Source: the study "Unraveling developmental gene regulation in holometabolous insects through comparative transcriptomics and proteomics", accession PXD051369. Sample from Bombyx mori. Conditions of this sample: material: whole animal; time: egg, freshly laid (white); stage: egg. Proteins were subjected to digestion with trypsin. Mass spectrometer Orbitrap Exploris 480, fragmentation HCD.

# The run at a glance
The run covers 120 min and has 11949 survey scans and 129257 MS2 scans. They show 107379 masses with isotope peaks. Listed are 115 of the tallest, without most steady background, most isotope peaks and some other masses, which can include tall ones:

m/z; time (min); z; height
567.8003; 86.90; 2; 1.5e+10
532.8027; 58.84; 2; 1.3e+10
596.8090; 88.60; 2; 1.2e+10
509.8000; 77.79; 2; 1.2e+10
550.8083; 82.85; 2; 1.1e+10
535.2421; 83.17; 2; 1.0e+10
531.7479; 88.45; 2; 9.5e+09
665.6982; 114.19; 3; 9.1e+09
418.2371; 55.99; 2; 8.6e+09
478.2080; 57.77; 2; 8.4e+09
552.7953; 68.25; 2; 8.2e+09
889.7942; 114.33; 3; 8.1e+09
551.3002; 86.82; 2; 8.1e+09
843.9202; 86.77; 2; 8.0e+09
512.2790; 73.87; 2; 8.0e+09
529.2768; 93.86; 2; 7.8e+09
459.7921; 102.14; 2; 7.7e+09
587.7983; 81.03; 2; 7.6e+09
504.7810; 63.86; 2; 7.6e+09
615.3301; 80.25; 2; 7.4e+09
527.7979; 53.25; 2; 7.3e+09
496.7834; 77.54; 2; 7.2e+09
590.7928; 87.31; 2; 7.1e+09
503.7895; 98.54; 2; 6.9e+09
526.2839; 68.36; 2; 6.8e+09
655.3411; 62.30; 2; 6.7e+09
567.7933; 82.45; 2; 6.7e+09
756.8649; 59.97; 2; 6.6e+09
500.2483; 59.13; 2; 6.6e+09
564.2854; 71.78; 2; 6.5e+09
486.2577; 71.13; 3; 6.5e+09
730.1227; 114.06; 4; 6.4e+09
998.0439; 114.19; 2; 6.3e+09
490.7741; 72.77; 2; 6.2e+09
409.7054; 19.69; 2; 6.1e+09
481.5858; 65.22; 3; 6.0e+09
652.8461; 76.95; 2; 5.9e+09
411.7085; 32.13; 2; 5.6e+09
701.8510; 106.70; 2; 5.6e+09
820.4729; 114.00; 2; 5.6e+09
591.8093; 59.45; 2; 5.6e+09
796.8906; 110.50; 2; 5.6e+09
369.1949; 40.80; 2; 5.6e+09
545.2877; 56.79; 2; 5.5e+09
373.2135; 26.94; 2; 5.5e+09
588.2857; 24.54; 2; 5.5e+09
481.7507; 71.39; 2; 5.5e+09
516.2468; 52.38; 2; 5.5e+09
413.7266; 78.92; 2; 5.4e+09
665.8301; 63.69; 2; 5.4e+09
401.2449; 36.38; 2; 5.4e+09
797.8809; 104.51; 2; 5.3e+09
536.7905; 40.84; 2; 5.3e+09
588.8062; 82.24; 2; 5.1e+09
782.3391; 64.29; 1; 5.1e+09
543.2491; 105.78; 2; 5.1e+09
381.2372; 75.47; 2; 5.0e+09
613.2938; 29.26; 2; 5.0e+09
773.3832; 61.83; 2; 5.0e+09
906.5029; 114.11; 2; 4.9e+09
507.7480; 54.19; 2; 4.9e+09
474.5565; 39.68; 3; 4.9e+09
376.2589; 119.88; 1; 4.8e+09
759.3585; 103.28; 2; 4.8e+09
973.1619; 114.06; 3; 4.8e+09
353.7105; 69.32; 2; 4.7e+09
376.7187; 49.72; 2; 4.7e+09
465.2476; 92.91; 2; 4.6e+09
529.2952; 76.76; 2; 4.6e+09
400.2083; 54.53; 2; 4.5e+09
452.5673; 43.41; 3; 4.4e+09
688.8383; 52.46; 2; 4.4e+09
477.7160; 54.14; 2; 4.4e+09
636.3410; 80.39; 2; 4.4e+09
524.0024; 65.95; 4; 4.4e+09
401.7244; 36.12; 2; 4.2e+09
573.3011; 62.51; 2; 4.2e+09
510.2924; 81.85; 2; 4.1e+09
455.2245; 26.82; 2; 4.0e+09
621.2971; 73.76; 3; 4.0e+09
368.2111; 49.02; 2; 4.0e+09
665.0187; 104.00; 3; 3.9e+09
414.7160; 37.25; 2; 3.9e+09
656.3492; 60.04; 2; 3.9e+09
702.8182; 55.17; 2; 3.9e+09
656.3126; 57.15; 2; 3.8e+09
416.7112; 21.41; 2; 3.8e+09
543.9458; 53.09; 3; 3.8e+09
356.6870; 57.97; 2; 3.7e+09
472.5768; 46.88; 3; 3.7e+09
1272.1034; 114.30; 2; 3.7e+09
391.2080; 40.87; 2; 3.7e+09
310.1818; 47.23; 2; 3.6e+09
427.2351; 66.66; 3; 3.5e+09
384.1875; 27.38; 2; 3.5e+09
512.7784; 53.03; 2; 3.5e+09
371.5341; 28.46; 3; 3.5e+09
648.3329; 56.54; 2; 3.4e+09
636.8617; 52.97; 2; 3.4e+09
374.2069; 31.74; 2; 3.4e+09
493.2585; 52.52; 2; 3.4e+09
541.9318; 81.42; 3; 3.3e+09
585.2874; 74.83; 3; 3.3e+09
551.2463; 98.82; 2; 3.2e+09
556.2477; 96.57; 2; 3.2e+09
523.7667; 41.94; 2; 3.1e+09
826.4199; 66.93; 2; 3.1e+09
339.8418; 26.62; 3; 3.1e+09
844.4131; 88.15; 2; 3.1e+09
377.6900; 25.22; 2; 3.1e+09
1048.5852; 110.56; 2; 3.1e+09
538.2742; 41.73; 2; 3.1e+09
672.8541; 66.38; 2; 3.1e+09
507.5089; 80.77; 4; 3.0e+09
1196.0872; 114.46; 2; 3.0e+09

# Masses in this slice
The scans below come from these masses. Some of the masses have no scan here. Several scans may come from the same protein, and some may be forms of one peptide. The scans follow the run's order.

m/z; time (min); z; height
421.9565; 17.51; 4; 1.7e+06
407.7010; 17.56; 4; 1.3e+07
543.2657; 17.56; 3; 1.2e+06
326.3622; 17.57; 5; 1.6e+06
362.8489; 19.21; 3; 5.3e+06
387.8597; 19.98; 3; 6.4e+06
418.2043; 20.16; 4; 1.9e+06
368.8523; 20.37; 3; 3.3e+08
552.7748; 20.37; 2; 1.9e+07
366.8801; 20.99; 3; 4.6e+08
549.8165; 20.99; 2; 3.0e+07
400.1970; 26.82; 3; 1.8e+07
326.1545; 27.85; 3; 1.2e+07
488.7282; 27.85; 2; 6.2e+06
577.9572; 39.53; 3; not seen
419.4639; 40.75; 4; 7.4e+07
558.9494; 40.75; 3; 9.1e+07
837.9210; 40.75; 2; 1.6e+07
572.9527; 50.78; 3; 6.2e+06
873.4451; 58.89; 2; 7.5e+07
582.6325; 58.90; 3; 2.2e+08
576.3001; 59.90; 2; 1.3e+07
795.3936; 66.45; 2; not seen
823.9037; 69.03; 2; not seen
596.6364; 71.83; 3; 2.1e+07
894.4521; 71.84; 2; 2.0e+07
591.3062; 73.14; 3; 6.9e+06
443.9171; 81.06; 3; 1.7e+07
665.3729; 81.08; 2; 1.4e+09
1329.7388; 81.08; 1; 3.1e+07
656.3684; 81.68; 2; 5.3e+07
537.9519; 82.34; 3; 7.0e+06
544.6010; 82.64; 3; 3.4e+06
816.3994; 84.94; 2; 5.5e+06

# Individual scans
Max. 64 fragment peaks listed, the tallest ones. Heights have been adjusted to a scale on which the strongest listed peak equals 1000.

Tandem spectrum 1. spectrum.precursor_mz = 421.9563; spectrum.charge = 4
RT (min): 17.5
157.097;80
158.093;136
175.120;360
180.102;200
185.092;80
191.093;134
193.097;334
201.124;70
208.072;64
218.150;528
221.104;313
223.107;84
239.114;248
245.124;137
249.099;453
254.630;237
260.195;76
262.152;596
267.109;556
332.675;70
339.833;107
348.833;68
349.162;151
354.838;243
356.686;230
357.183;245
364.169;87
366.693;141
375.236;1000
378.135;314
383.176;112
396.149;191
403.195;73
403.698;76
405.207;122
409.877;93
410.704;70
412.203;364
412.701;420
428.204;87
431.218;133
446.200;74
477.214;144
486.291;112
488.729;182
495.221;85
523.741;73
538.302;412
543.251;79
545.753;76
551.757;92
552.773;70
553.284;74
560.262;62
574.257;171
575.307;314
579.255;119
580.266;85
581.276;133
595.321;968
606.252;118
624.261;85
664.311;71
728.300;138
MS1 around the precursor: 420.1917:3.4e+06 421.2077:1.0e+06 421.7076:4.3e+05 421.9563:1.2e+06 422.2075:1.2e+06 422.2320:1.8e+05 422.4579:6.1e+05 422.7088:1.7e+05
Peak identities: 175.12 y1 | 262.15 y2 | 375.24 y3 | 538.30 y4 | 595.32 y5 | 366.69 y6++ | 431.22 y7++ | 488.73 y8++ | 552.77 y9++ | 267.11 b2 | 396.15 b3 | 581.28 b4 | 412.70 b6++ | 477.21 b7++ | 545.75 b8++ | 364.17 b8+++ | 574.26 b9++ | 383.18 b9+++ | 158.09 y1-NH3 | 245.12 y2-NH3 | 249.10 b2-H2O | 378.14 b3-H2O | 403.70 b6-H2O++ | 239.11 a2 | 201.12 int. IS
Plausible peptides:
1. HEEK(+57.02)KDEHGYISR (prob. 0.55)
2. HEEKK(+57.02)DEHGYISR (prob. 0.20)
Localization is not certain.

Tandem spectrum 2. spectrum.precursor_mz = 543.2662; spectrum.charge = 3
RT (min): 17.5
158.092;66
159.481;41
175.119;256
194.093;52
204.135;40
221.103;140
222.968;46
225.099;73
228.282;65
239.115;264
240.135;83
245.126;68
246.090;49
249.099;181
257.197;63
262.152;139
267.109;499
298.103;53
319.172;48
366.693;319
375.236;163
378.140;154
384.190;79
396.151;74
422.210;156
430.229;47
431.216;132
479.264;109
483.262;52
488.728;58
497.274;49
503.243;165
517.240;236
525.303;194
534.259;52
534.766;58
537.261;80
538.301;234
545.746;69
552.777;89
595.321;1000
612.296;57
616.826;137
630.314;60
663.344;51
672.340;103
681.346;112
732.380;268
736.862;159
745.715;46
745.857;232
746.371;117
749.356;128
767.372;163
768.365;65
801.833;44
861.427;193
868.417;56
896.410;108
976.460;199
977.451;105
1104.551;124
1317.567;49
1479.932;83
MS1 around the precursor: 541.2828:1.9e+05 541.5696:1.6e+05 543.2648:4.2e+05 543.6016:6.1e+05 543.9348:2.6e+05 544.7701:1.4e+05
Peak identities: 175.12 y1 | 262.15 y2 | 375.24 y3 | 538.30 y4 | 595.32 y5 | 732.38 y6 | 366.69 y6++ | 861.43 y7 | 431.22 y7++ | 976.46 y8 | 488.73 y8++ | 1104.55 y9 | 552.78 y9++ | 616.83 y10++ | 681.35 y11++ | 745.86 y12++ | 267.11 b2 | 396.15 b3 | 767.37 b6 | 384.19 b6++ | 896.41 b7 | 517.24 b8++ | 545.75 b9++ | 158.09 y1-NH3 | 245.13 y2-NH3 | 422.21 y7-H2O++ | 672.34 y11-H2O++ | 736.86 y12-H2O++ | 249.10 b2-H2O | 378.14 b3-H2O | 749.36 b6-H2O | 239.12 a2 | 868.42 a7 | 537.26 p-H2O+++ | 257.20 int. KK
Plausible peptides:
1. HEEKKDEHGYISR (prob. 0.99)

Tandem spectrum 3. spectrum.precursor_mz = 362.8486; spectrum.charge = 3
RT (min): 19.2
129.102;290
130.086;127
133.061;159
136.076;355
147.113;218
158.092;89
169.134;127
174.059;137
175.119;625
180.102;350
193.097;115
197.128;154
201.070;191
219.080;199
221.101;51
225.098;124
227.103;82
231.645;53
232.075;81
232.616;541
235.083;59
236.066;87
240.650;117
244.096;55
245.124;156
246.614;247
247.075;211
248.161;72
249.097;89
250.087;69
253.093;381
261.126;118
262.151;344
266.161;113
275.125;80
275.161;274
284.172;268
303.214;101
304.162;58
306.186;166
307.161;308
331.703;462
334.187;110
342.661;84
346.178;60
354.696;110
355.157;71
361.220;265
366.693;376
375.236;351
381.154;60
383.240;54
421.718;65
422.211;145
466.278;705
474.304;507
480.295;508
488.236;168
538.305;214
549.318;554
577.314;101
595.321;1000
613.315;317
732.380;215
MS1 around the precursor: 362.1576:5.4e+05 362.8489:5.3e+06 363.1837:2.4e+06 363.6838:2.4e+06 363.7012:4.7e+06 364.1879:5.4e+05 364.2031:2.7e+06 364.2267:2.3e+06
Relative to scan 2, the neutral mass is about 541.25 Da lighter. Shared peaks include that scan's y1, y2, y3, y5, y6 and y6++. Moved by the same mass, divided by the ion's charge: scan 2's b8++ to 246.61 (b4++ here), b9++ to 275.13 (b5++ here).
Peak identities: 175.12 y1 | 262.15 y2 | 375.24 y3 | 595.32 y5 | 732.38 y6 | 366.69 y6++ | 422.21 y7++ | 246.61 b4++ | 275.13 b5++ | 158.09 y1-NH3 | 245.12 y2-NH3 | 577.31 y5-H2O | 227.10 b2-NH3 | 136.08 imm Y
Plausible peptides:
1. KDE(-18.01)HGYISR (prob. 0.80)
2. KD(-18.01)EHGYISR (prob. 0.05)
Localization is not certain.

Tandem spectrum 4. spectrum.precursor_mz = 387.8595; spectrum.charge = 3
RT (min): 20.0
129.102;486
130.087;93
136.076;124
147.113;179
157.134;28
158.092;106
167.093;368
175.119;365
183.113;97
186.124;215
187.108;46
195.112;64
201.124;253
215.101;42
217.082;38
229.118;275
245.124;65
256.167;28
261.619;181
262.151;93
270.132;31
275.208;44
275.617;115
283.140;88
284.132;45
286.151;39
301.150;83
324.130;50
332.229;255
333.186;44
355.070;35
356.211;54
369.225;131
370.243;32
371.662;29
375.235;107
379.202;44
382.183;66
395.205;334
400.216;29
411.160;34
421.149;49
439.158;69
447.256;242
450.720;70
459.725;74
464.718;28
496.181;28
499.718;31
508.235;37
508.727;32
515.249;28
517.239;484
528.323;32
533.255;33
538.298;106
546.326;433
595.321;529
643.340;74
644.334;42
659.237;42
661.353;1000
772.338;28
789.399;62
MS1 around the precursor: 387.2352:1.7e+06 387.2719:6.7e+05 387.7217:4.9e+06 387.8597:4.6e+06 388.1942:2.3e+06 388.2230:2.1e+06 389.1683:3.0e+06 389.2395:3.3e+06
Against scan 2, the neutral mass is about 466.22 Da lighter. Recurring here: that scan's y1, y2, y3, y4 and y5. Moved by the same mass, divided by the ion's charge: that scan's b8++ to 284.13 (b4++ here).
Peak identities: 175.12 y1 | 262.15 y2 | 375.24 y3 | 538.30 y4 | 595.32 y5 | 789.40 y6 | 395.21 y6++ | 459.73 y7++ | 517.24 y8++ | 284.13 b4++ | 158.09 y1-NH3 | 245.12 y2-NH3 | 508.24 y8-H2O++ | 508.73 y8-NH3++ | 275.62 b4-NH3++ | 382.18 p-NH3+++ | 421.15 int. DEH(+57.02)-H2O | 439.16 int. DEH(+57.02) | 496.18 int. DEH(+57.02)G | 136.08 imm Y
Plausible peptides:
1. KDEH(+57.02)GYISR (prob. 0.90)

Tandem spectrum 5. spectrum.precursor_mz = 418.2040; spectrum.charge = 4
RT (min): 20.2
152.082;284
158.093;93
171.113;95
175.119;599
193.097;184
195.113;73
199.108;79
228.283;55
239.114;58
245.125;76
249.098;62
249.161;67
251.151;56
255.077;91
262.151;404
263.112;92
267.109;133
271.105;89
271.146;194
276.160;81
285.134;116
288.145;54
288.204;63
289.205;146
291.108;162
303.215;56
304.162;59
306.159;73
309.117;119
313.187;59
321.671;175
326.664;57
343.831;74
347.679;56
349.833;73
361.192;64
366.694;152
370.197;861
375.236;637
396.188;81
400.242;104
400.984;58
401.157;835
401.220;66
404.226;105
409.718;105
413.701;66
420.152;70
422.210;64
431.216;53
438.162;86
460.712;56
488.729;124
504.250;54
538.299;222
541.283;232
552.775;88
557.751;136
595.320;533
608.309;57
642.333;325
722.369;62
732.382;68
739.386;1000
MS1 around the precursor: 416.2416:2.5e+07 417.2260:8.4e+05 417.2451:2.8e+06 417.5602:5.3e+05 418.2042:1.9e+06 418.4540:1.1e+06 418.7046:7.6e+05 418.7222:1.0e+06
Compared with scan 2, this peptide measures about 42.01 Da heavier. Recurring here: that scan's y3, y4, y5, y6, y6++, y7++, y8++ and y9++. Moved by the same mass: scan 2's b2 to 309.12, b3 to 438.16.
Peak identities: 175.12 y1 | 262.15 y2 | 375.24 y3 | 538.30 y4 | 595.32 y5 | 732.38 y6 | 366.69 y6++ | 431.22 y7++ | 488.73 y8++ | 552.78 y9++ | 309.12 b2 | 438.16 b3 | 347.68 b5++ | 158.09 y1-NH3 | 245.13 y2-NH3 | 422.21 y7-H2O++ | 608.31 y10-NH3++ | 291.11 b2-H2O | 420.15 b3-H2O | 396.19 b6-H2O++ | 460.71 b7-H2O++ | 557.75 b9-H2O++ | 152.08 a1 | 413.70 p-H2O++++ | 239.11 int. EH-CO | 249.10 int. EH-H2O | 267.11 int. EH
Plausible peptides:
1. (+42.01)-HEEKKDEHGYISR (prob. 0.85)

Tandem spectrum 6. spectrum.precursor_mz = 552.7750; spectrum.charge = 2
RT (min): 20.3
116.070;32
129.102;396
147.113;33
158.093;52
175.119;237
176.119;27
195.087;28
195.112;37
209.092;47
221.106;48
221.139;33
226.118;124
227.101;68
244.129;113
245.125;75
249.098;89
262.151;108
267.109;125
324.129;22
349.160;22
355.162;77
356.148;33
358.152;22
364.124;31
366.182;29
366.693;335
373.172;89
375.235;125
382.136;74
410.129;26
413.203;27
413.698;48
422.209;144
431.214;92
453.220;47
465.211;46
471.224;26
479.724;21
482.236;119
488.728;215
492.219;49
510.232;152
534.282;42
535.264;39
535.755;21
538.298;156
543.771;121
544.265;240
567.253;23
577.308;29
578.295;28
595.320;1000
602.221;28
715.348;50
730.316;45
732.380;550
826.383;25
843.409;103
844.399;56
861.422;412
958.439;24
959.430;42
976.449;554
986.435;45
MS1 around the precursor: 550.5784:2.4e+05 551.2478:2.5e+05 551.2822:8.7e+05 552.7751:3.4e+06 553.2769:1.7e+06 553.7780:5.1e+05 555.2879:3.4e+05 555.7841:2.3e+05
Compared with scan 4, the neutral mass is about 57.02 Da lighter. Recurring here: that scan's y1, y2, y3, y4 and y5. Shifted by that mass, divided by the ion's charge: scan 4's y6 to 732.38, y6++ to 366.69, y7++ to 431.21, y8++ to 488.73.
Peak identities: 175.12 y1 | 262.15 y2 | 375.24 y3 | 538.30 y4 | 595.32 y5 | 732.38 y6 | 366.69 y6++ | 861.42 y7 | 431.21 y7++ | 976.45 y8 | 488.73 y8++ | 244.13 b2 | 373.17 b3 | 510.23 b4 | 567.25 b5 | 730.32 b6 | 158.09 y1-NH3 | 245.13 y2-NH3 | 577.31 y5-H2O | 578.30 y5-NH3 | 715.35 y6-NH3 | 844.40 y7-NH3 | 958.44 y8-H2O | 959.43 y8-NH3 | 479.72 y8-H2O++ | 226.12 b2-H2O | 227.10 b2-NH3 | 355.16 b3-H2O | 356.15 b3-NH3 | 492.22 b4-H2O | 413.20 b7-H2O++ | 482.24 a4 | 543.77 p-H2O++ | 544.27 p-NH3++ | 195.09 int. HG | 249.10 int. EH-H2O | 267.11 int. EH | 324.13 int. EHG | 358.15 int. HGY | 364.12 int. DEH-H2O | 382.14 int. DEH
Plausible peptides:
1. KDEHGYISR (prob. 0.99)

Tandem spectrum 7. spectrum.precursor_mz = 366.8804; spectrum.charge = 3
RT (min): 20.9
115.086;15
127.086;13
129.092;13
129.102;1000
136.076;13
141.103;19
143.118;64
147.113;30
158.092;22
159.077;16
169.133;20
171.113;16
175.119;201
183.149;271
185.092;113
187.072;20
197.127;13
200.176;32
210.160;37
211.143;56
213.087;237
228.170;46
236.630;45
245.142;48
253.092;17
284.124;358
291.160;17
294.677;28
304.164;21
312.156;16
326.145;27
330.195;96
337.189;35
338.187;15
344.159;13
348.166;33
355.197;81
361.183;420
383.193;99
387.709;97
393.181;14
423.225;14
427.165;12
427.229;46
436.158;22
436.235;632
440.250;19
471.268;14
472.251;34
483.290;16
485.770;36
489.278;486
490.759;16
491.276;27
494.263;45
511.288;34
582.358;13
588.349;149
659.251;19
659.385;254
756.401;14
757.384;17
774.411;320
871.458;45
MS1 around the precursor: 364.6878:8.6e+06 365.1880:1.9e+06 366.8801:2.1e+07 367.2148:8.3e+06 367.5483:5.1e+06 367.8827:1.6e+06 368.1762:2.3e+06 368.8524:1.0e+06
Peak identities: 175.12 y1 | 304.16 y2 | 361.18 y3 | 489.28 y4 | 245.14 y4++ | 588.35 y5 | 294.68 y5++ | 659.39 y6 | 330.20 y6++ | 774.41 y7 | 387.71 y7++ | 871.46 y8 | 436.24 y8++ | 291.16 y8+++ | 485.77 y9++ | 228.17 b2 | 440.25 b4 | 511.29 b5 | 158.09 y1-NH3 | 344.16 y3-NH3 | 471.27 y4-H2O | 472.25 y4-NH3 | 236.63 y4-NH3++ | 756.40 y7-H2O | 757.38 y7-NH3 | 427.23 y8-H2O++ | 210.16 b2-H2O | 211.14 b2-NH3 | 423.23 b4-NH3 | 494.26 b5-NH3 | 200.18 a2 | 483.29 a5 | 143.12 int. AV-CO | 159.08 int. DA-CO | 169.13 int. VP-CO | 171.11 int. AV | 185.09 int. PD-CO | 187.07 int. DA | 197.13 int. VP | 213.09 int. PD | 284.12 int. PDA | 312.16 int. VPD | 383.19 int. VPDA
Plausible peptides:
1. KVPDAVKGER (prob. 0.99)

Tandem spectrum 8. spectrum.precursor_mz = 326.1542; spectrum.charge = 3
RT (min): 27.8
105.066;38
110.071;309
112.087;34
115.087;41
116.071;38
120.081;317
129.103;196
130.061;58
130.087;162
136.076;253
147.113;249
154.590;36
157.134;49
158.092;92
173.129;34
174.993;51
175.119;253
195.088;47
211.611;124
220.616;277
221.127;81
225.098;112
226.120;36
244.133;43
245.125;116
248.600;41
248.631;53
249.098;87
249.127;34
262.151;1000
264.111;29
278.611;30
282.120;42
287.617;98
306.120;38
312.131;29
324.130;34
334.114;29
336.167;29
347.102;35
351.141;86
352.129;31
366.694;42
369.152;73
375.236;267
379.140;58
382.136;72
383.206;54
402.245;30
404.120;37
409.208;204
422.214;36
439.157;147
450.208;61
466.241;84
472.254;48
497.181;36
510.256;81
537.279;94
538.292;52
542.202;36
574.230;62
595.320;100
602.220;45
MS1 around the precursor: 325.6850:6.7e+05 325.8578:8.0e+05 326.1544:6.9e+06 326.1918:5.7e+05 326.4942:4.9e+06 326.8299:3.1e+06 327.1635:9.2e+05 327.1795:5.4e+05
Compared with scan 6, this peptide measures about 128.09 Da lighter. Recurring here: scan 6's y1, y2, y3, y5 and y6++. Shifted by that mass: scan 6's b4 to 382.14 (b3 here), b5 to 439.16 (b4 here), b6 to 602.22 (b5 here).
Peak identities: 175.12 y1 | 262.15 y2 | 375.24 y3 | 595.32 y5 | 366.69 y6++ | 382.14 b3 | 439.16 b4 | 602.22 b5 | 158.09 y1-NH3 | 245.13 y2-NH3 | 574.23 a5 | 195.09 int. HG | 306.12 int. EHG-H2O | 324.13 int. EHG | 110.07 imm H | 112.09 imm R-NH3 | 136.08 imm Y
Plausible peptides:
1. DEHGYISR (prob. 0.99)

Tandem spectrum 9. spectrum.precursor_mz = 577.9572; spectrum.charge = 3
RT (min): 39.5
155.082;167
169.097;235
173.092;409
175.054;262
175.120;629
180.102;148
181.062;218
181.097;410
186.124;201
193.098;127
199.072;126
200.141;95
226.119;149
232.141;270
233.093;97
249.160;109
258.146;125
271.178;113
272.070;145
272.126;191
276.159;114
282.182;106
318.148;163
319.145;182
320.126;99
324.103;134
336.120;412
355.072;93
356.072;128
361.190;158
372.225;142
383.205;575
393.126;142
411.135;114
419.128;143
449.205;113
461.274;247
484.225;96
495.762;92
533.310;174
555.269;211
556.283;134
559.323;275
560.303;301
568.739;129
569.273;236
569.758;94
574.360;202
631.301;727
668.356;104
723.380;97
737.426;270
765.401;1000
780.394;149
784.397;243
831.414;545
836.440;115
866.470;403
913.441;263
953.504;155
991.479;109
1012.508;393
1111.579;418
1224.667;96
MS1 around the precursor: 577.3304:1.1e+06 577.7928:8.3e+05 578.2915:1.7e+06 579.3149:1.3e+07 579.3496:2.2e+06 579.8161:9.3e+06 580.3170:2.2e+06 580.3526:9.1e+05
Peak identities: 276.16 y2 | 784.40 y6 | 913.44 y7 | 1012.51 y8 | 1111.58 y9 | 1224.67 y10 | 780.39 y13++ | 173.09 b2 | 258.15 y2-H2O | 155.08 b2-H2O
Plausible peptides:
1. TADGYIVVEGK(+57.02)HEEK (prob. 0.40)
2. TADGYIVVEGKH(+57.02)EEK (prob. 0.25)
Localization is not certain.

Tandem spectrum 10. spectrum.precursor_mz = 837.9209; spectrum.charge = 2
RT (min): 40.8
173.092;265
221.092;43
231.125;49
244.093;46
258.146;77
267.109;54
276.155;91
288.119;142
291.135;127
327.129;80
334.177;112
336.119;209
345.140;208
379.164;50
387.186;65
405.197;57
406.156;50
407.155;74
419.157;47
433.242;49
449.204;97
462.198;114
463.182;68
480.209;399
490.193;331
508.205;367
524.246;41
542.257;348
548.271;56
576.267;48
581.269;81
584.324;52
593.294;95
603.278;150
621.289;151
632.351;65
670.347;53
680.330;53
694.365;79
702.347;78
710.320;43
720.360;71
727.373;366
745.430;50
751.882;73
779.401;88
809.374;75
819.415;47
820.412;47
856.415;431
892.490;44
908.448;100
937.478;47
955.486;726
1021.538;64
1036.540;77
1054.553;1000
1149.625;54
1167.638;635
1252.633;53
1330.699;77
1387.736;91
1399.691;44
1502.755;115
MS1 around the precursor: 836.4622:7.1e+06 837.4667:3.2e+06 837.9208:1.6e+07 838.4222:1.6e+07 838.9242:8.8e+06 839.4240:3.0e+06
Peak identities: 276.16 y2 | 405.20 y3 | 542.26 y4 | 670.35 y5 | 727.37 y6 | 856.42 y7 | 955.49 y8 | 1054.55 y9 | 1167.64 y10 | 584.32 y10++ | 1330.70 y11 | 694.37 y12++ | 1502.76 y13 | 751.88 y13++ | 173.09 b2 | 288.12 b3 | 345.14 b4 | 508.21 b5 | 621.29 b6 | 720.36 b7 | 1399.69 b13 | 258.15 y2-H2O | 387.19 y3-H2O | 524.25 y4-H2O | 937.48 y8-H2O | 1036.54 y9-H2O | 1149.63 y10-H2O | 327.13 b4-H2O | 490.19 b5-H2O | 603.28 b6-H2O | 702.35 b7-H2O | 1252.63 b12-H2O | 480.21 a5 | 593.29 a6 | 221.09 int. GY | 244.09 int. ADG | 267.11 int. HE | 334.18 int. GYI | 336.12 int. DGY | 407.16 int. ADGY | 433.24 int. GYIV | 449.20 int. DGYI
Plausible peptides:
1. TADGYIVVEGKHEEK (prob. 0.99)

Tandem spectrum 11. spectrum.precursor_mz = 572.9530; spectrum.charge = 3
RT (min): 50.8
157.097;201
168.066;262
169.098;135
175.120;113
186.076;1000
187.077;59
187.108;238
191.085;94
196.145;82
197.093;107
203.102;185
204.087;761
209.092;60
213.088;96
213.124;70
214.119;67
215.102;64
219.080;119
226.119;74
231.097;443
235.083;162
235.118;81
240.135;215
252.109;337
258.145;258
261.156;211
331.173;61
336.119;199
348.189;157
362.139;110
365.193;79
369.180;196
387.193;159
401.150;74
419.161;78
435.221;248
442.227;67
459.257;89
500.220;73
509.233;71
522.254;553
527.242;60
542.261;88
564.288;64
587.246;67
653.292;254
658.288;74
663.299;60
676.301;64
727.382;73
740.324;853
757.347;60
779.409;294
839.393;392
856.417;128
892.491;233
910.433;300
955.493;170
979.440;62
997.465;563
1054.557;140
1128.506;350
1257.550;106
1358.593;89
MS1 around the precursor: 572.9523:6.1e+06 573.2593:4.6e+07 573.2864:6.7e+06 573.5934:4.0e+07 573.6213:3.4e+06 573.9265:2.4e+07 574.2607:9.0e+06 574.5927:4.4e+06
Compared with scan 10, the neutral mass is about 42.01 Da heavier. The peaks in common include scan 10's y4, y6, y7, y8 and y9. Shifted by that mass: scan 10's b2 to 215.10, b6 to 663.30.
Peak identities: 203.10 y3++ | 542.26 y4 | 727.38 y6 | 856.42 y7 | 955.49 y8 | 1054.56 y9 | 215.10 b2 | 663.30 b6 | 258.15 y2-H2O | 387.19 y3-H2O | 839.39 y7-NH3 | 197.09 b2-H2O | 187.11 a2
Plausible peptides:
1. (+42.01)-TADGYIVVEGKHEEK (prob. 0.85)

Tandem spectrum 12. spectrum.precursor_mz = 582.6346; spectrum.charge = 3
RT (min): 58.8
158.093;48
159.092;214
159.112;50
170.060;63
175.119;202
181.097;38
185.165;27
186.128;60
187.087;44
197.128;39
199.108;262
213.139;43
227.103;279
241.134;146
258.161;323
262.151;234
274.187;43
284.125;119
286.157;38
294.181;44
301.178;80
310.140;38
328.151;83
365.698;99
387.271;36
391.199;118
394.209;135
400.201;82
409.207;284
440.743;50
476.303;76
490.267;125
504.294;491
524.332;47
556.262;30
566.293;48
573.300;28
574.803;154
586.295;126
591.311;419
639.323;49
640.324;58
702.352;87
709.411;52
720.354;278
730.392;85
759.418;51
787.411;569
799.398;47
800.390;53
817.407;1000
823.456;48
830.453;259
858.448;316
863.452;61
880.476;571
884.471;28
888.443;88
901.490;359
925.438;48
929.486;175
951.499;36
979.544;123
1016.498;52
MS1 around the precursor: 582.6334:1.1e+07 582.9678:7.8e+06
Peak identities: 175.12 y1 | 262.15 y2 | 391.20 y3 | 490.27 y4 | 591.31 y5 | 720.35 y6 | 817.41 y7 | 409.21 y7++ | 888.44 y8 | 1016.50 y10 | 504.29 b4 | 301.18 b5++ | 730.39 b6 | 365.70 b6++ | 787.41 b7 | 394.21 b7++ | 858.45 b8 | 929.49 b9 | 158.09 y1-NH3 | 573.30 y5-H2O | 799.40 y7-H2O | 400.20 y7-H2O++ | 476.30 a4 | 759.42 a7 | 830.45 a8 | 901.49 a9 | 199.11 int. PE-CO | 227.10 int. PE | 284.13 int. PEG | 310.14 int. PET-H2O | 328.15 int. PET | 556.26 int. PETVE
Plausible peptides:
1. RYALPEGAAPETVESR (prob. 0.99)

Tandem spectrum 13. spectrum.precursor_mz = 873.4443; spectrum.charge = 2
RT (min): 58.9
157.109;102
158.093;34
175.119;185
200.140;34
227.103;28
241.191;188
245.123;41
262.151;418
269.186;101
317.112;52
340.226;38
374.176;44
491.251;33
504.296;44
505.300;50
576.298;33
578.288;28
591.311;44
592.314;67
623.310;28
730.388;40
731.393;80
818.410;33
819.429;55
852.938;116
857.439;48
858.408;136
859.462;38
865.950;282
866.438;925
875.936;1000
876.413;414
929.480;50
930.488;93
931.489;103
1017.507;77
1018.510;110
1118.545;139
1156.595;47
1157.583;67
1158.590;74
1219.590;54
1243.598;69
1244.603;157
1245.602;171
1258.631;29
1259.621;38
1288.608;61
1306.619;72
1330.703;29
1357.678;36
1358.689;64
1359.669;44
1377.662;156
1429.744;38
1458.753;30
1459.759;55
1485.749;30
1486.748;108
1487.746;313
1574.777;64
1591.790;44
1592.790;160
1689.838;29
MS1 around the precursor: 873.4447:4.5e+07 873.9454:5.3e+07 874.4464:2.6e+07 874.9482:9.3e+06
The same neutral mass as scan 12, at another charge and at about the same time. Shared peaks include that scan's b4, b6, b9, y1, y2 and y5.
Peak identities: 175.12 y1 | 262.15 y2 | 591.31 y5 | 504.30 b4 | 730.39 b6 | 929.48 b9 | 578.29 b11++ | 157.11 y1-H2O | 158.09 y1-NH3 | 245.12 y2-NH3
Plausible peptides:
1. RYALPEGAAPETVESR (prob. 0.90)

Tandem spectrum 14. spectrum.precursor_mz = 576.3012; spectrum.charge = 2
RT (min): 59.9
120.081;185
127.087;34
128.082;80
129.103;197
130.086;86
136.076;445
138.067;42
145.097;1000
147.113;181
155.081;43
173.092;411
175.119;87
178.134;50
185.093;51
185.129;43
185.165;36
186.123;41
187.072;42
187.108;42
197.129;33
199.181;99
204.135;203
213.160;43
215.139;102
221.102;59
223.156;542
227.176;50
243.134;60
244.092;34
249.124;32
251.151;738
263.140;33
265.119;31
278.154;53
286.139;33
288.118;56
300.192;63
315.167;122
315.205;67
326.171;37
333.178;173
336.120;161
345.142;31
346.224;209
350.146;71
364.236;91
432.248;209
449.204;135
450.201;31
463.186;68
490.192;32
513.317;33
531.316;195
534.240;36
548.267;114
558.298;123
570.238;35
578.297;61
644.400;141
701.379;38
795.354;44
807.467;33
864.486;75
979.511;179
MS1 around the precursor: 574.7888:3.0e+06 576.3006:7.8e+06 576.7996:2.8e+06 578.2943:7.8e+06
Compared with scan 10, the neutral mass is about 523.24 Da lighter. Shared peaks include that scan's b2, b3 and b4. Moved by the same mass: scan 10's y6 to 204.14 (y2 here), y7 to 333.18 (y3 here), y8 to 432.25 (y4 here), y9 to 531.32 (y5 here), y10 to 644.40 (y6 here).
Peak identities: 147.11 y1 | 204.14 y2 | 333.18 y3 | 432.25 y4 | 531.32 y5 | 644.40 y6 | 807.47 y7 | 864.49 y8 | 979.51 y9 | 173.09 b2 | 288.12 b3 | 345.14 b4 | 129.10 y1-H2O | 130.09 y1-NH3 | 186.12 y2-H2O | 187.11 y2-NH3 | 315.17 y3-H2O | 155.08 b2-H2O | 490.19 b5-H2O | 145.10 a2 | 185.17 int. IV-CO | 187.07 int. AD | 213.16 int. IV | 244.09 int. ADG | 286.14 int. VEG | 336.12 int. DGY | 449.20 int. DGYI | 136.08 imm Y
Plausible peptides:
1. TADGYIVVEGK (prob. 0.98)

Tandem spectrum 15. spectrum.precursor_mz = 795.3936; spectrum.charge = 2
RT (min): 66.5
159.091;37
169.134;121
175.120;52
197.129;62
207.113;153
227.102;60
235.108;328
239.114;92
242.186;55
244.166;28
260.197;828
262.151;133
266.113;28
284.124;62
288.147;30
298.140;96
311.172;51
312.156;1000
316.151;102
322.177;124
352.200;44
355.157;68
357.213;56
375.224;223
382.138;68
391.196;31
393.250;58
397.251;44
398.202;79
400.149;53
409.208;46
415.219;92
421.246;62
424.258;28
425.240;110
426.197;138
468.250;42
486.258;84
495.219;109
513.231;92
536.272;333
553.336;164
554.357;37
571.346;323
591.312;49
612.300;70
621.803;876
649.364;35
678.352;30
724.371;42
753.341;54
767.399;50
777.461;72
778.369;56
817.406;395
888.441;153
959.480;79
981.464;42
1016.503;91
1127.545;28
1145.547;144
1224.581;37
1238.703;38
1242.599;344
Against scan 13, this peptide measures about 156.10 Da lighter. The peaks in common include scan 13's y1, y2 and y5.
Peak identities: 175.12 y1 | 262.15 y2 | 391.20 y3 | 591.31 y5 | 817.41 y7 | 409.21 y7++ | 888.44 y8 | 959.48 y9 | 1016.50 y10 | 1145.55 y11 | 1242.60 y12 | 621.80 y12++ | 235.11 b2 | 1127.55 y11-H2O | 1224.58 y12-H2O | 981.46 b10-H2O | 207.11 a2 | 266.11 int. PEG-H2O | 284.12 int. PEG | 298.14 int. APE | 316.15 int. VES | 426.20 int. PEGAA
Plausible peptides:
1. YALPEGAAPETVESR (prob. 0.99)

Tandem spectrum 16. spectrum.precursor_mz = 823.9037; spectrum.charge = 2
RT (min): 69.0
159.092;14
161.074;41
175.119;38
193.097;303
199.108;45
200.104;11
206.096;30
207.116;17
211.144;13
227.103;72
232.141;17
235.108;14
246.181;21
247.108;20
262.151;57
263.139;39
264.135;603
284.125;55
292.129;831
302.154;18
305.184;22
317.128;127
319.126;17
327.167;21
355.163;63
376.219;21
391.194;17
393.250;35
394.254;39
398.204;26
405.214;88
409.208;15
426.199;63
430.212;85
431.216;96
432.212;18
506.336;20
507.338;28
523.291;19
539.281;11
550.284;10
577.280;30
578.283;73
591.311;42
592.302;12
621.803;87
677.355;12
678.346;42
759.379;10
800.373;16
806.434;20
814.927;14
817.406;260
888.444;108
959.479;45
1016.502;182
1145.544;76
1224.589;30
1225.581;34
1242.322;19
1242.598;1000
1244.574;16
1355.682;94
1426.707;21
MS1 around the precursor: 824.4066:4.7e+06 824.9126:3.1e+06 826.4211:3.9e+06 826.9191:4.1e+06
Relative to scan 15, the neutral mass is about 57.02 Da heavier. Recurring here: that scan's y7, y7++, y8, y9, y10, y11, y12 and y12++. Moved by the same mass: that scan's b2 to 292.13.
Peak identities: 175.12 y1 | 262.15 y2 | 391.19 y3 | 591.31 y5 | 817.41 y7 | 409.21 y7++ | 888.44 y8 | 959.48 y9 | 1016.50 y10 | 1145.54 y11 | 1242.60 y12 | 621.80 y12++ | 1355.68 y13 | 678.35 y13++ | 1426.71 y14 | 292.13 b2 | 405.21 b3 | 800.37 y7-NH3 | 1224.59 y12-H2O | 1225.58 y12-NH3 | 193.10 a1 | 264.14 a2 | 199.11 int. PE-CO | 200.10 int. GAA | 211.14 int. LP | 227.10 int. PE | 284.13 int. PEG | 355.16 int. PEGA | 426.20 int. PEGAA
Plausible peptides:
1. (+57.02)-YALPEGAAPETVESR (prob. 0.85)

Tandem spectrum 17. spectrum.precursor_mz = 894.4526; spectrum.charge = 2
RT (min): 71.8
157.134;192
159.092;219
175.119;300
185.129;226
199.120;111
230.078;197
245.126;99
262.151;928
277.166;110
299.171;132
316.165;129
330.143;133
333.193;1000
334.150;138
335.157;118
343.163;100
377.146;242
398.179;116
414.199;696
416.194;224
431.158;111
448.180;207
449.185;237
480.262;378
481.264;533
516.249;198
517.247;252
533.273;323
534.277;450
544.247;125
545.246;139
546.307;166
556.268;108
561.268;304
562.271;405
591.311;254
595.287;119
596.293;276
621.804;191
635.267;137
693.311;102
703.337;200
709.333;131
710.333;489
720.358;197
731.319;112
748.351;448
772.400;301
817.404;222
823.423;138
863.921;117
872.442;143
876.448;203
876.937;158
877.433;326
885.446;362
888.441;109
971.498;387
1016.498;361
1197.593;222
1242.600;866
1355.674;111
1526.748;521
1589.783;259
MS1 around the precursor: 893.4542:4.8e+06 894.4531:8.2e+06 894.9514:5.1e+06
Compared with scan 12, this peptide measures about 42.01 Da heavier. The peaks in common include that scan's y1, y2, y5, y6, y7, y8 and y10. Shifted by that mass: that scan's b4 to 546.31, b6 to 772.40, b9 to 971.50.
Peak identities: 175.12 y1 | 262.15 y2 | 591.31 y5 | 720.36 y6 | 817.40 y7 | 888.44 y8 | 1016.50 y10 | 1242.60 y12 | 621.80 y12++ | 1355.67 y13 | 1589.78 y15 | 199.12 b1 | 546.31 b4 | 772.40 b6 | 971.50 b9 | 1197.59 b11 | 1526.75 b14 | 245.13 y2-NH3 | 703.34 y6-NH3 | 416.19 b3-NH3 | 885.45 p-H2O++
Plausible peptides:
1. (+42.01)-RYALPEGAAPETVESR (prob. 0.90)

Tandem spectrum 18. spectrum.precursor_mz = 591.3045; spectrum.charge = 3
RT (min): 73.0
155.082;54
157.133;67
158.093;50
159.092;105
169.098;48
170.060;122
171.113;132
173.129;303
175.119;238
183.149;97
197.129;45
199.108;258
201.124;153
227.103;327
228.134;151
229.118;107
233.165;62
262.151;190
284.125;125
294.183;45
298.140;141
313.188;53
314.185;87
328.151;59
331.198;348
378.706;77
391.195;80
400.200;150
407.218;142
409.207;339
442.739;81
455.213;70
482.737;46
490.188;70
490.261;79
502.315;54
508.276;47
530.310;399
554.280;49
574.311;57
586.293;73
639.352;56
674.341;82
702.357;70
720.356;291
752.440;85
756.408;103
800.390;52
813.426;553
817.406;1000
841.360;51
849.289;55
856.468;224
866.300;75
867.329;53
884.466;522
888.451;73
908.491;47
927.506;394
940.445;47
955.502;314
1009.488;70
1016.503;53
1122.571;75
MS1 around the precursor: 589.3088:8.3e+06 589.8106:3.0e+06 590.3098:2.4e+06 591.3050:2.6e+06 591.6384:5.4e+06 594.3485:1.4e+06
Against scan 12, the neutral mass is about 26.01 Da heavier. Recurring here: scan 12's y2, y3, y4, y6, y7, y7++, y8 and y10. Moved by the same mass, divided by the ion's charge: that scan's b4 to 530.31, b5++ to 314.19, b6 to 756.41, b6++ to 378.71, b7 to 813.43.
Peak identities: 175.12 y1 | 262.15 y2 | 391.20 y3 | 490.26 y4 | 720.36 y6 | 817.41 y7 | 409.21 y7++ | 888.45 y8 | 1016.50 y10 | 530.31 b4 | 314.19 b5++ | 756.41 b6 | 378.71 b6++ | 813.43 b7 | 407.22 b7++ | 884.47 b8 | 442.74 b8++ | 955.50 b9 | 158.09 y1-NH3 | 400.20 b3-NH3 | 502.32 a4 | 856.47 a8 | 927.51 a9 | 169.10 int. AP | 173.13 int. TV-CO | 199.11 int. PE-CO | 201.12 int. TV | 227.10 int. PE | 229.12 int. VE | 284.13 int. PEG | 298.14 int. APE | 328.15 int. PET
Plausible peptides:
1. (+26.02)-RYALPEGAAPETVESR (prob. 0.85)

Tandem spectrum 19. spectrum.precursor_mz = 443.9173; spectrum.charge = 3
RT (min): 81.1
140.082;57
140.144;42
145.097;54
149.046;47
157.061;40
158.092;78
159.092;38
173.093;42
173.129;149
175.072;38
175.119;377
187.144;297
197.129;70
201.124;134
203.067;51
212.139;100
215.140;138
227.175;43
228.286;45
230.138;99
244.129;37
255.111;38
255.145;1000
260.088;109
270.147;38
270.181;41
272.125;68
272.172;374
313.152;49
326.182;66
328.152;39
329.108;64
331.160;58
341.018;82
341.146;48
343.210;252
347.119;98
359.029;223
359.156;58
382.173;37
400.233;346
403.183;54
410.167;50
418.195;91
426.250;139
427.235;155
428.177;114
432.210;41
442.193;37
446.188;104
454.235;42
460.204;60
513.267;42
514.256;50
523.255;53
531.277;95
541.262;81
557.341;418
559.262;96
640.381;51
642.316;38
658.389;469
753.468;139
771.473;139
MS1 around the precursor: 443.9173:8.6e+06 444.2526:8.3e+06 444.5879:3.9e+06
Peak identities: 175.12 y1 | 272.17 y2 | 343.21 y3 | 557.34 y5 | 658.39 y6 | 771.47 y7 | 201.12 b2 | 403.18 b4 | 460.20 b5 | 158.09 y1-NH3 | 255.15 y2-NH3 | 326.18 y3-NH3 | 426.25 y4-H2O | 427.24 y4-NH3 | 640.38 y6-H2O | 753.47 y7-H2O | 270.15 b3-H2O | 442.19 b5-H2O | 541.26 b6-H2O | 173.13 a2 | 432.21 a5 | 145.10 int. TA-CO | 157.06 int. SS-H2O | 173.09 int. TA | 175.07 int. SS | 187.14 int. LT-CO | 197.13 int. LT-H2O | 203.07 int. SD | 215.14 int. LT | 260.09 int. SDG | 270.18 int. GVL | 272.13 int. DGV | 347.12 int. SSDG | 359.16 int. SDGV
Plausible peptides:
1. LSSDGVLTITAPR (prob. 0.99)

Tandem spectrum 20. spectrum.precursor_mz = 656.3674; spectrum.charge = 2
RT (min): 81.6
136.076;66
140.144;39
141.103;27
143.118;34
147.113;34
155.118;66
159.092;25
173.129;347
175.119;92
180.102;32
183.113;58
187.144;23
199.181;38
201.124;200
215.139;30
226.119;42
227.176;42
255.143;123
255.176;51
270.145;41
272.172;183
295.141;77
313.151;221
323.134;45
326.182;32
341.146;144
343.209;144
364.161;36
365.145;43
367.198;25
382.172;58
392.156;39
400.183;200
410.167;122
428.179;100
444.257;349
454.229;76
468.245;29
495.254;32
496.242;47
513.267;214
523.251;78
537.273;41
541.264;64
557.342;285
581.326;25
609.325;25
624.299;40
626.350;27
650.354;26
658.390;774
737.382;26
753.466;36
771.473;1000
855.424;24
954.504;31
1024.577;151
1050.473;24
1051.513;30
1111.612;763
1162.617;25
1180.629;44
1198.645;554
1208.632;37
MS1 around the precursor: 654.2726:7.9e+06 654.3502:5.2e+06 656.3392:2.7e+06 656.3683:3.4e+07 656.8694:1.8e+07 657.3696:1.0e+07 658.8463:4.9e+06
Compared with scan 19, this peptide measures about 18.01 Da lighter. Shared peaks include scan 19's b2, y1, y2, y3, y5, y6 and y7.
Peak identities: 175.12 y1 | 272.17 y2 | 343.21 y3 | 444.26 y4 | 557.34 y5 | 658.39 y6 | 771.47 y7 | 1024.58 y10 | 1111.61 y11 | 1198.65 y12 | 201.12 b2 | 541.26 b6 | 255.14 y2-NH3 | 326.18 y3-NH3 | 753.47 y7-H2O | 1180.63 y12-H2O | 183.11 b2-H2O | 270.15 b3-H2O | 523.25 b6-H2O | 737.38 b8-H2O | 173.13 a2 | 513.27 a6 | 187.14 int. LT-CO | 215.14 int. LT | 341.15 int. SD(-18.01)GV | 367.20 int. D(-18.01)GVL
Plausible peptides:
1. LSSD(-18.01)GVLTITAPR (prob. 0.85)

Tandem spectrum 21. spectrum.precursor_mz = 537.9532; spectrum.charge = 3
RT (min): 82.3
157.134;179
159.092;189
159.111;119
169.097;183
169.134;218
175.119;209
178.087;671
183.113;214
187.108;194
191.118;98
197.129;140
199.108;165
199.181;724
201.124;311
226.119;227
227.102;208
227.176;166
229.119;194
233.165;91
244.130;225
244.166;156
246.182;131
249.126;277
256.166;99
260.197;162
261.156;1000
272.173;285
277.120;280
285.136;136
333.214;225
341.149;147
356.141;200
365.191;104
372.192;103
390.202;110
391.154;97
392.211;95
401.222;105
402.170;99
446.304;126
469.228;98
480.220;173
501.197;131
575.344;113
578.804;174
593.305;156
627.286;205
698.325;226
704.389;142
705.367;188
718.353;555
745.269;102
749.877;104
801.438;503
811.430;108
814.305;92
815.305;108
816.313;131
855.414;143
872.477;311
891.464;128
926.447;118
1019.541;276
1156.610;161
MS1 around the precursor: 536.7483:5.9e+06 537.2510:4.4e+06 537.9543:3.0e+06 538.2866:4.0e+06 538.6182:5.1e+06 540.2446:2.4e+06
Peak identities: 246.18 y2 | 333.21 y3 | 446.30 y4 | 575.34 y5 | 704.39 y6 | 801.44 y7 | 401.22 y7++ | 872.48 y8 | 1019.54 y9 | 1156.61 y10 | 578.80 y10++ | 749.88 y13++ | 229.12 b2 | 593.31 b5 | 392.21 y7-H2O++ | 201.12 a2 | 365.19 int. VQH | 469.23 int. PEEI | 480.22 int. DVQH
Plausible peptides:
1. LDVQHFAPEEISVK (prob. 0.99)

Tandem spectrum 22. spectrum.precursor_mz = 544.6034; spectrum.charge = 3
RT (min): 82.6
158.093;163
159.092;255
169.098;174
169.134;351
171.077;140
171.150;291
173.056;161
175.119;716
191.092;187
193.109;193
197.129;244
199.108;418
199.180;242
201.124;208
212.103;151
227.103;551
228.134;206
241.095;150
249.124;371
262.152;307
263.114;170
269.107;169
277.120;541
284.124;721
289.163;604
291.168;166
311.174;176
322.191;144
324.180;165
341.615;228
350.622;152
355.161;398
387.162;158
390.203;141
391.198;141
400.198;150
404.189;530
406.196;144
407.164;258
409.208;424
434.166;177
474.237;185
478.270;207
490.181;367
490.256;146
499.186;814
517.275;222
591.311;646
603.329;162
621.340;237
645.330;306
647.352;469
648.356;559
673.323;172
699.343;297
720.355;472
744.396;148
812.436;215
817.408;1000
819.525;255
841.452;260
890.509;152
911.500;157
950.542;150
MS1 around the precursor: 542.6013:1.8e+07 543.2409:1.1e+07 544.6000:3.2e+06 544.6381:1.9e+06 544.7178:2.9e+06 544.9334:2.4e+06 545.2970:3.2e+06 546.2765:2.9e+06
Against scan 16, the neutral mass is about 15.00 Da lighter. The peaks in common include that scan's y1, y2, y3, y5, y7 and y7++. Moved by the same mass: that scan's b2 to 277.12, b3 to 390.20.
Peak identities: 175.12 y1 | 262.15 y2 | 391.20 y3 | 591.31 y5 | 720.36 y6 | 817.41 y7 | 409.21 y7++ | 277.12 b2 | 390.20 b3 | 673.32 b6 | 158.09 y1-NH3 | 400.20 y7-H2O++ | 249.12 a2 | 645.33 a6 | 284.12 int. PEG | 355.16 int. PEGA
Plausible peptides:
1. (+42.01)-YALPEGAAPETVESR (prob. 0.90)

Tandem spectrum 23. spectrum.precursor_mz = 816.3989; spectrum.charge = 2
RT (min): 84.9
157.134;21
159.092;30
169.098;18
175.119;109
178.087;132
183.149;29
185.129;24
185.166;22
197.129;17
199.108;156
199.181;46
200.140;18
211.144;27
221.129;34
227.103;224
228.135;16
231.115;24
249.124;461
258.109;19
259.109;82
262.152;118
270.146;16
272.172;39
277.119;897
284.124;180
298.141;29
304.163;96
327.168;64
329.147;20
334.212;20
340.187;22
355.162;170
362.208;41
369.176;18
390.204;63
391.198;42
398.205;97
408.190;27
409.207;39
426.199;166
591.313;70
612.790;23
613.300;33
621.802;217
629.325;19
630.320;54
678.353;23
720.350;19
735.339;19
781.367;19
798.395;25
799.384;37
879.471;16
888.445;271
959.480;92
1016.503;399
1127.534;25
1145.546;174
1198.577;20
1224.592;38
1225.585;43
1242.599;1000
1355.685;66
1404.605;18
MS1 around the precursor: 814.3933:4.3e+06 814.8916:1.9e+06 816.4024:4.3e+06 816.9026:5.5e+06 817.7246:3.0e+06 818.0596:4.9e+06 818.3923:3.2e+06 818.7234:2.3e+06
Same neutral mass as scan 22, in a different charge state, but 2 min later. The peaks in common include that scan's b2, b3, y1, y2, y3, y5, y6 and y7++.
Peak identities: 175.12 y1 | 262.15 y2 | 391.20 y3 | 591.31 y5 | 720.35 y6 | 409.21 y7++ | 888.45 y8 | 959.48 y9 | 1016.50 y10 | 1145.55 y11 | 1242.60 y12 | 621.80 y12++ | 1355.69 y13 | 277.12 b2 | 390.20 b3 | 1127.53 y11-H2O | 1224.59 y12-H2O | 259.11 b2-H2O | 178.09 a1 | 249.12 a2 | 362.21 a3 | 157.13 int. AL-CO | 169.10 int. AP | 183.15 int. LP-CO | 185.13 int. AL | 199.11 int. PE-CO | 211.14 int. LP | 227.10 int. PE | 258.11 int. EGA | 284.12 int. PEG | 298.14 int. APE | 329.15 int. EGAA | 340.19 int. LPE | 355.16 int. PEGA | 369.18 int. AAPE | 426.20 int. PEGAA | 1225.59 y12-H2O 13C
Plausible peptides:
1. (+42.01)-YALPEGAAPETVESR (prob. 0.80)

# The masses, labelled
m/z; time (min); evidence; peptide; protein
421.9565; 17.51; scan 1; HEEK(+57.02)KDEHGYISR (uncertain); Hsp20.4, if the peptide is right
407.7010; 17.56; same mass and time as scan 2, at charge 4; HEEKKDEHGYISR; Hsp20.4
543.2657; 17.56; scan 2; HEEKKDEHGYISR; Hsp20.4
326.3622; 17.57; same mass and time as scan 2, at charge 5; HEEKKDEHGYISR; Hsp20.4
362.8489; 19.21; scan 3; KDE(-18.01)HGYISR (site uncertain); Hsp20.4
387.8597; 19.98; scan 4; KDEH(+57.02)GYISR; Hsp20.4
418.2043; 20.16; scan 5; (+42.01)-HEEKKDEHGYISR; Hsp20.4
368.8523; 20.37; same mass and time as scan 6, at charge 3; KDEHGYISR; Hsp20.4
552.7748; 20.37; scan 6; KDEHGYISR; Hsp20.4
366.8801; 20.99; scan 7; KVPDAVKGER; Hsp20.4
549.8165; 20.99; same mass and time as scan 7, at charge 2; KVPDAVKGER; Hsp20.4
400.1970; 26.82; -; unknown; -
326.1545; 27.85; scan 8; DEHGYISR; Hsp20.4
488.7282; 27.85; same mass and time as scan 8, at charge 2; DEHGYISR; Hsp20.4
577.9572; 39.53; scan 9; TADGYIVVEGK(+57.02)HEEK (only a guess); Hsp20.4, if the peptide is right
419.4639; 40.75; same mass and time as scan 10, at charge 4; TADGYIVVEGKHEEK; Hsp20.4
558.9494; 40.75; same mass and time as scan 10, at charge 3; TADGYIVVEGKHEEK; Hsp20.4
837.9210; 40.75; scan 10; TADGYIVVEGKHEEK; Hsp20.4
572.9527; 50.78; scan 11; (+42.01)-TADGYIVVEGKHEEK; Hsp20.4
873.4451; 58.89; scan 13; RYALPEGAAPETVESR; Hsp20.4
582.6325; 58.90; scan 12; RYALPEGAAPETVESR; Hsp20.4
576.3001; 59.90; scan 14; TADGYIVVEGK; Hsp20.4
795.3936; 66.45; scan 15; YALPEGAAPETVESR; Hsp20.4
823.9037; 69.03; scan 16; (+57.02)-YALPEGAAPETVESR; Hsp20.4
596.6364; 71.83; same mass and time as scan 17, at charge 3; (+42.01)-RYALPEGAAPETVESR; Hsp20.4
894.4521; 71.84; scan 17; (+42.01)-RYALPEGAAPETVESR; Hsp20.4
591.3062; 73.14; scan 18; (+26.02)-RYALPEGAAPETVESR; Hsp20.4
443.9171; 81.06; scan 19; LSSDGVLTITAPR; Hsp20.4
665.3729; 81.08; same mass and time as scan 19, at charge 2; LSSDGVLTITAPR; Hsp20.4
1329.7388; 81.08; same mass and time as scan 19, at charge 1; LSSDGVLTITAPR; Hsp20.4
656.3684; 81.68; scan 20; LSSD(-18.01)GVLTITAPR; Hsp20.4
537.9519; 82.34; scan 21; LDVQHFAPEEISVK; Hsp20.4
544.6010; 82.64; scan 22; (+42.01)-YALPEGAAPETVESR; Hsp20.4
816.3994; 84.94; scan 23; (+42.01)-YALPEGAAPETVESR (uncertain); Hsp20.4, if the peptide is right

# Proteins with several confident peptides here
- Scans 2, 3, 4, 5, 6, 7, 8, 10, 11, 12, 13, 14, 15, 16, 17, 18, 19, 20, 21 and 22: 10 peptides of Heat shock protein hsp20.4 (Hsp20.4, Q9GSB6). These scans cover residues 75-112 and 117-155 of its 181 residues. Scans 1, 9 and 23 may belong here too.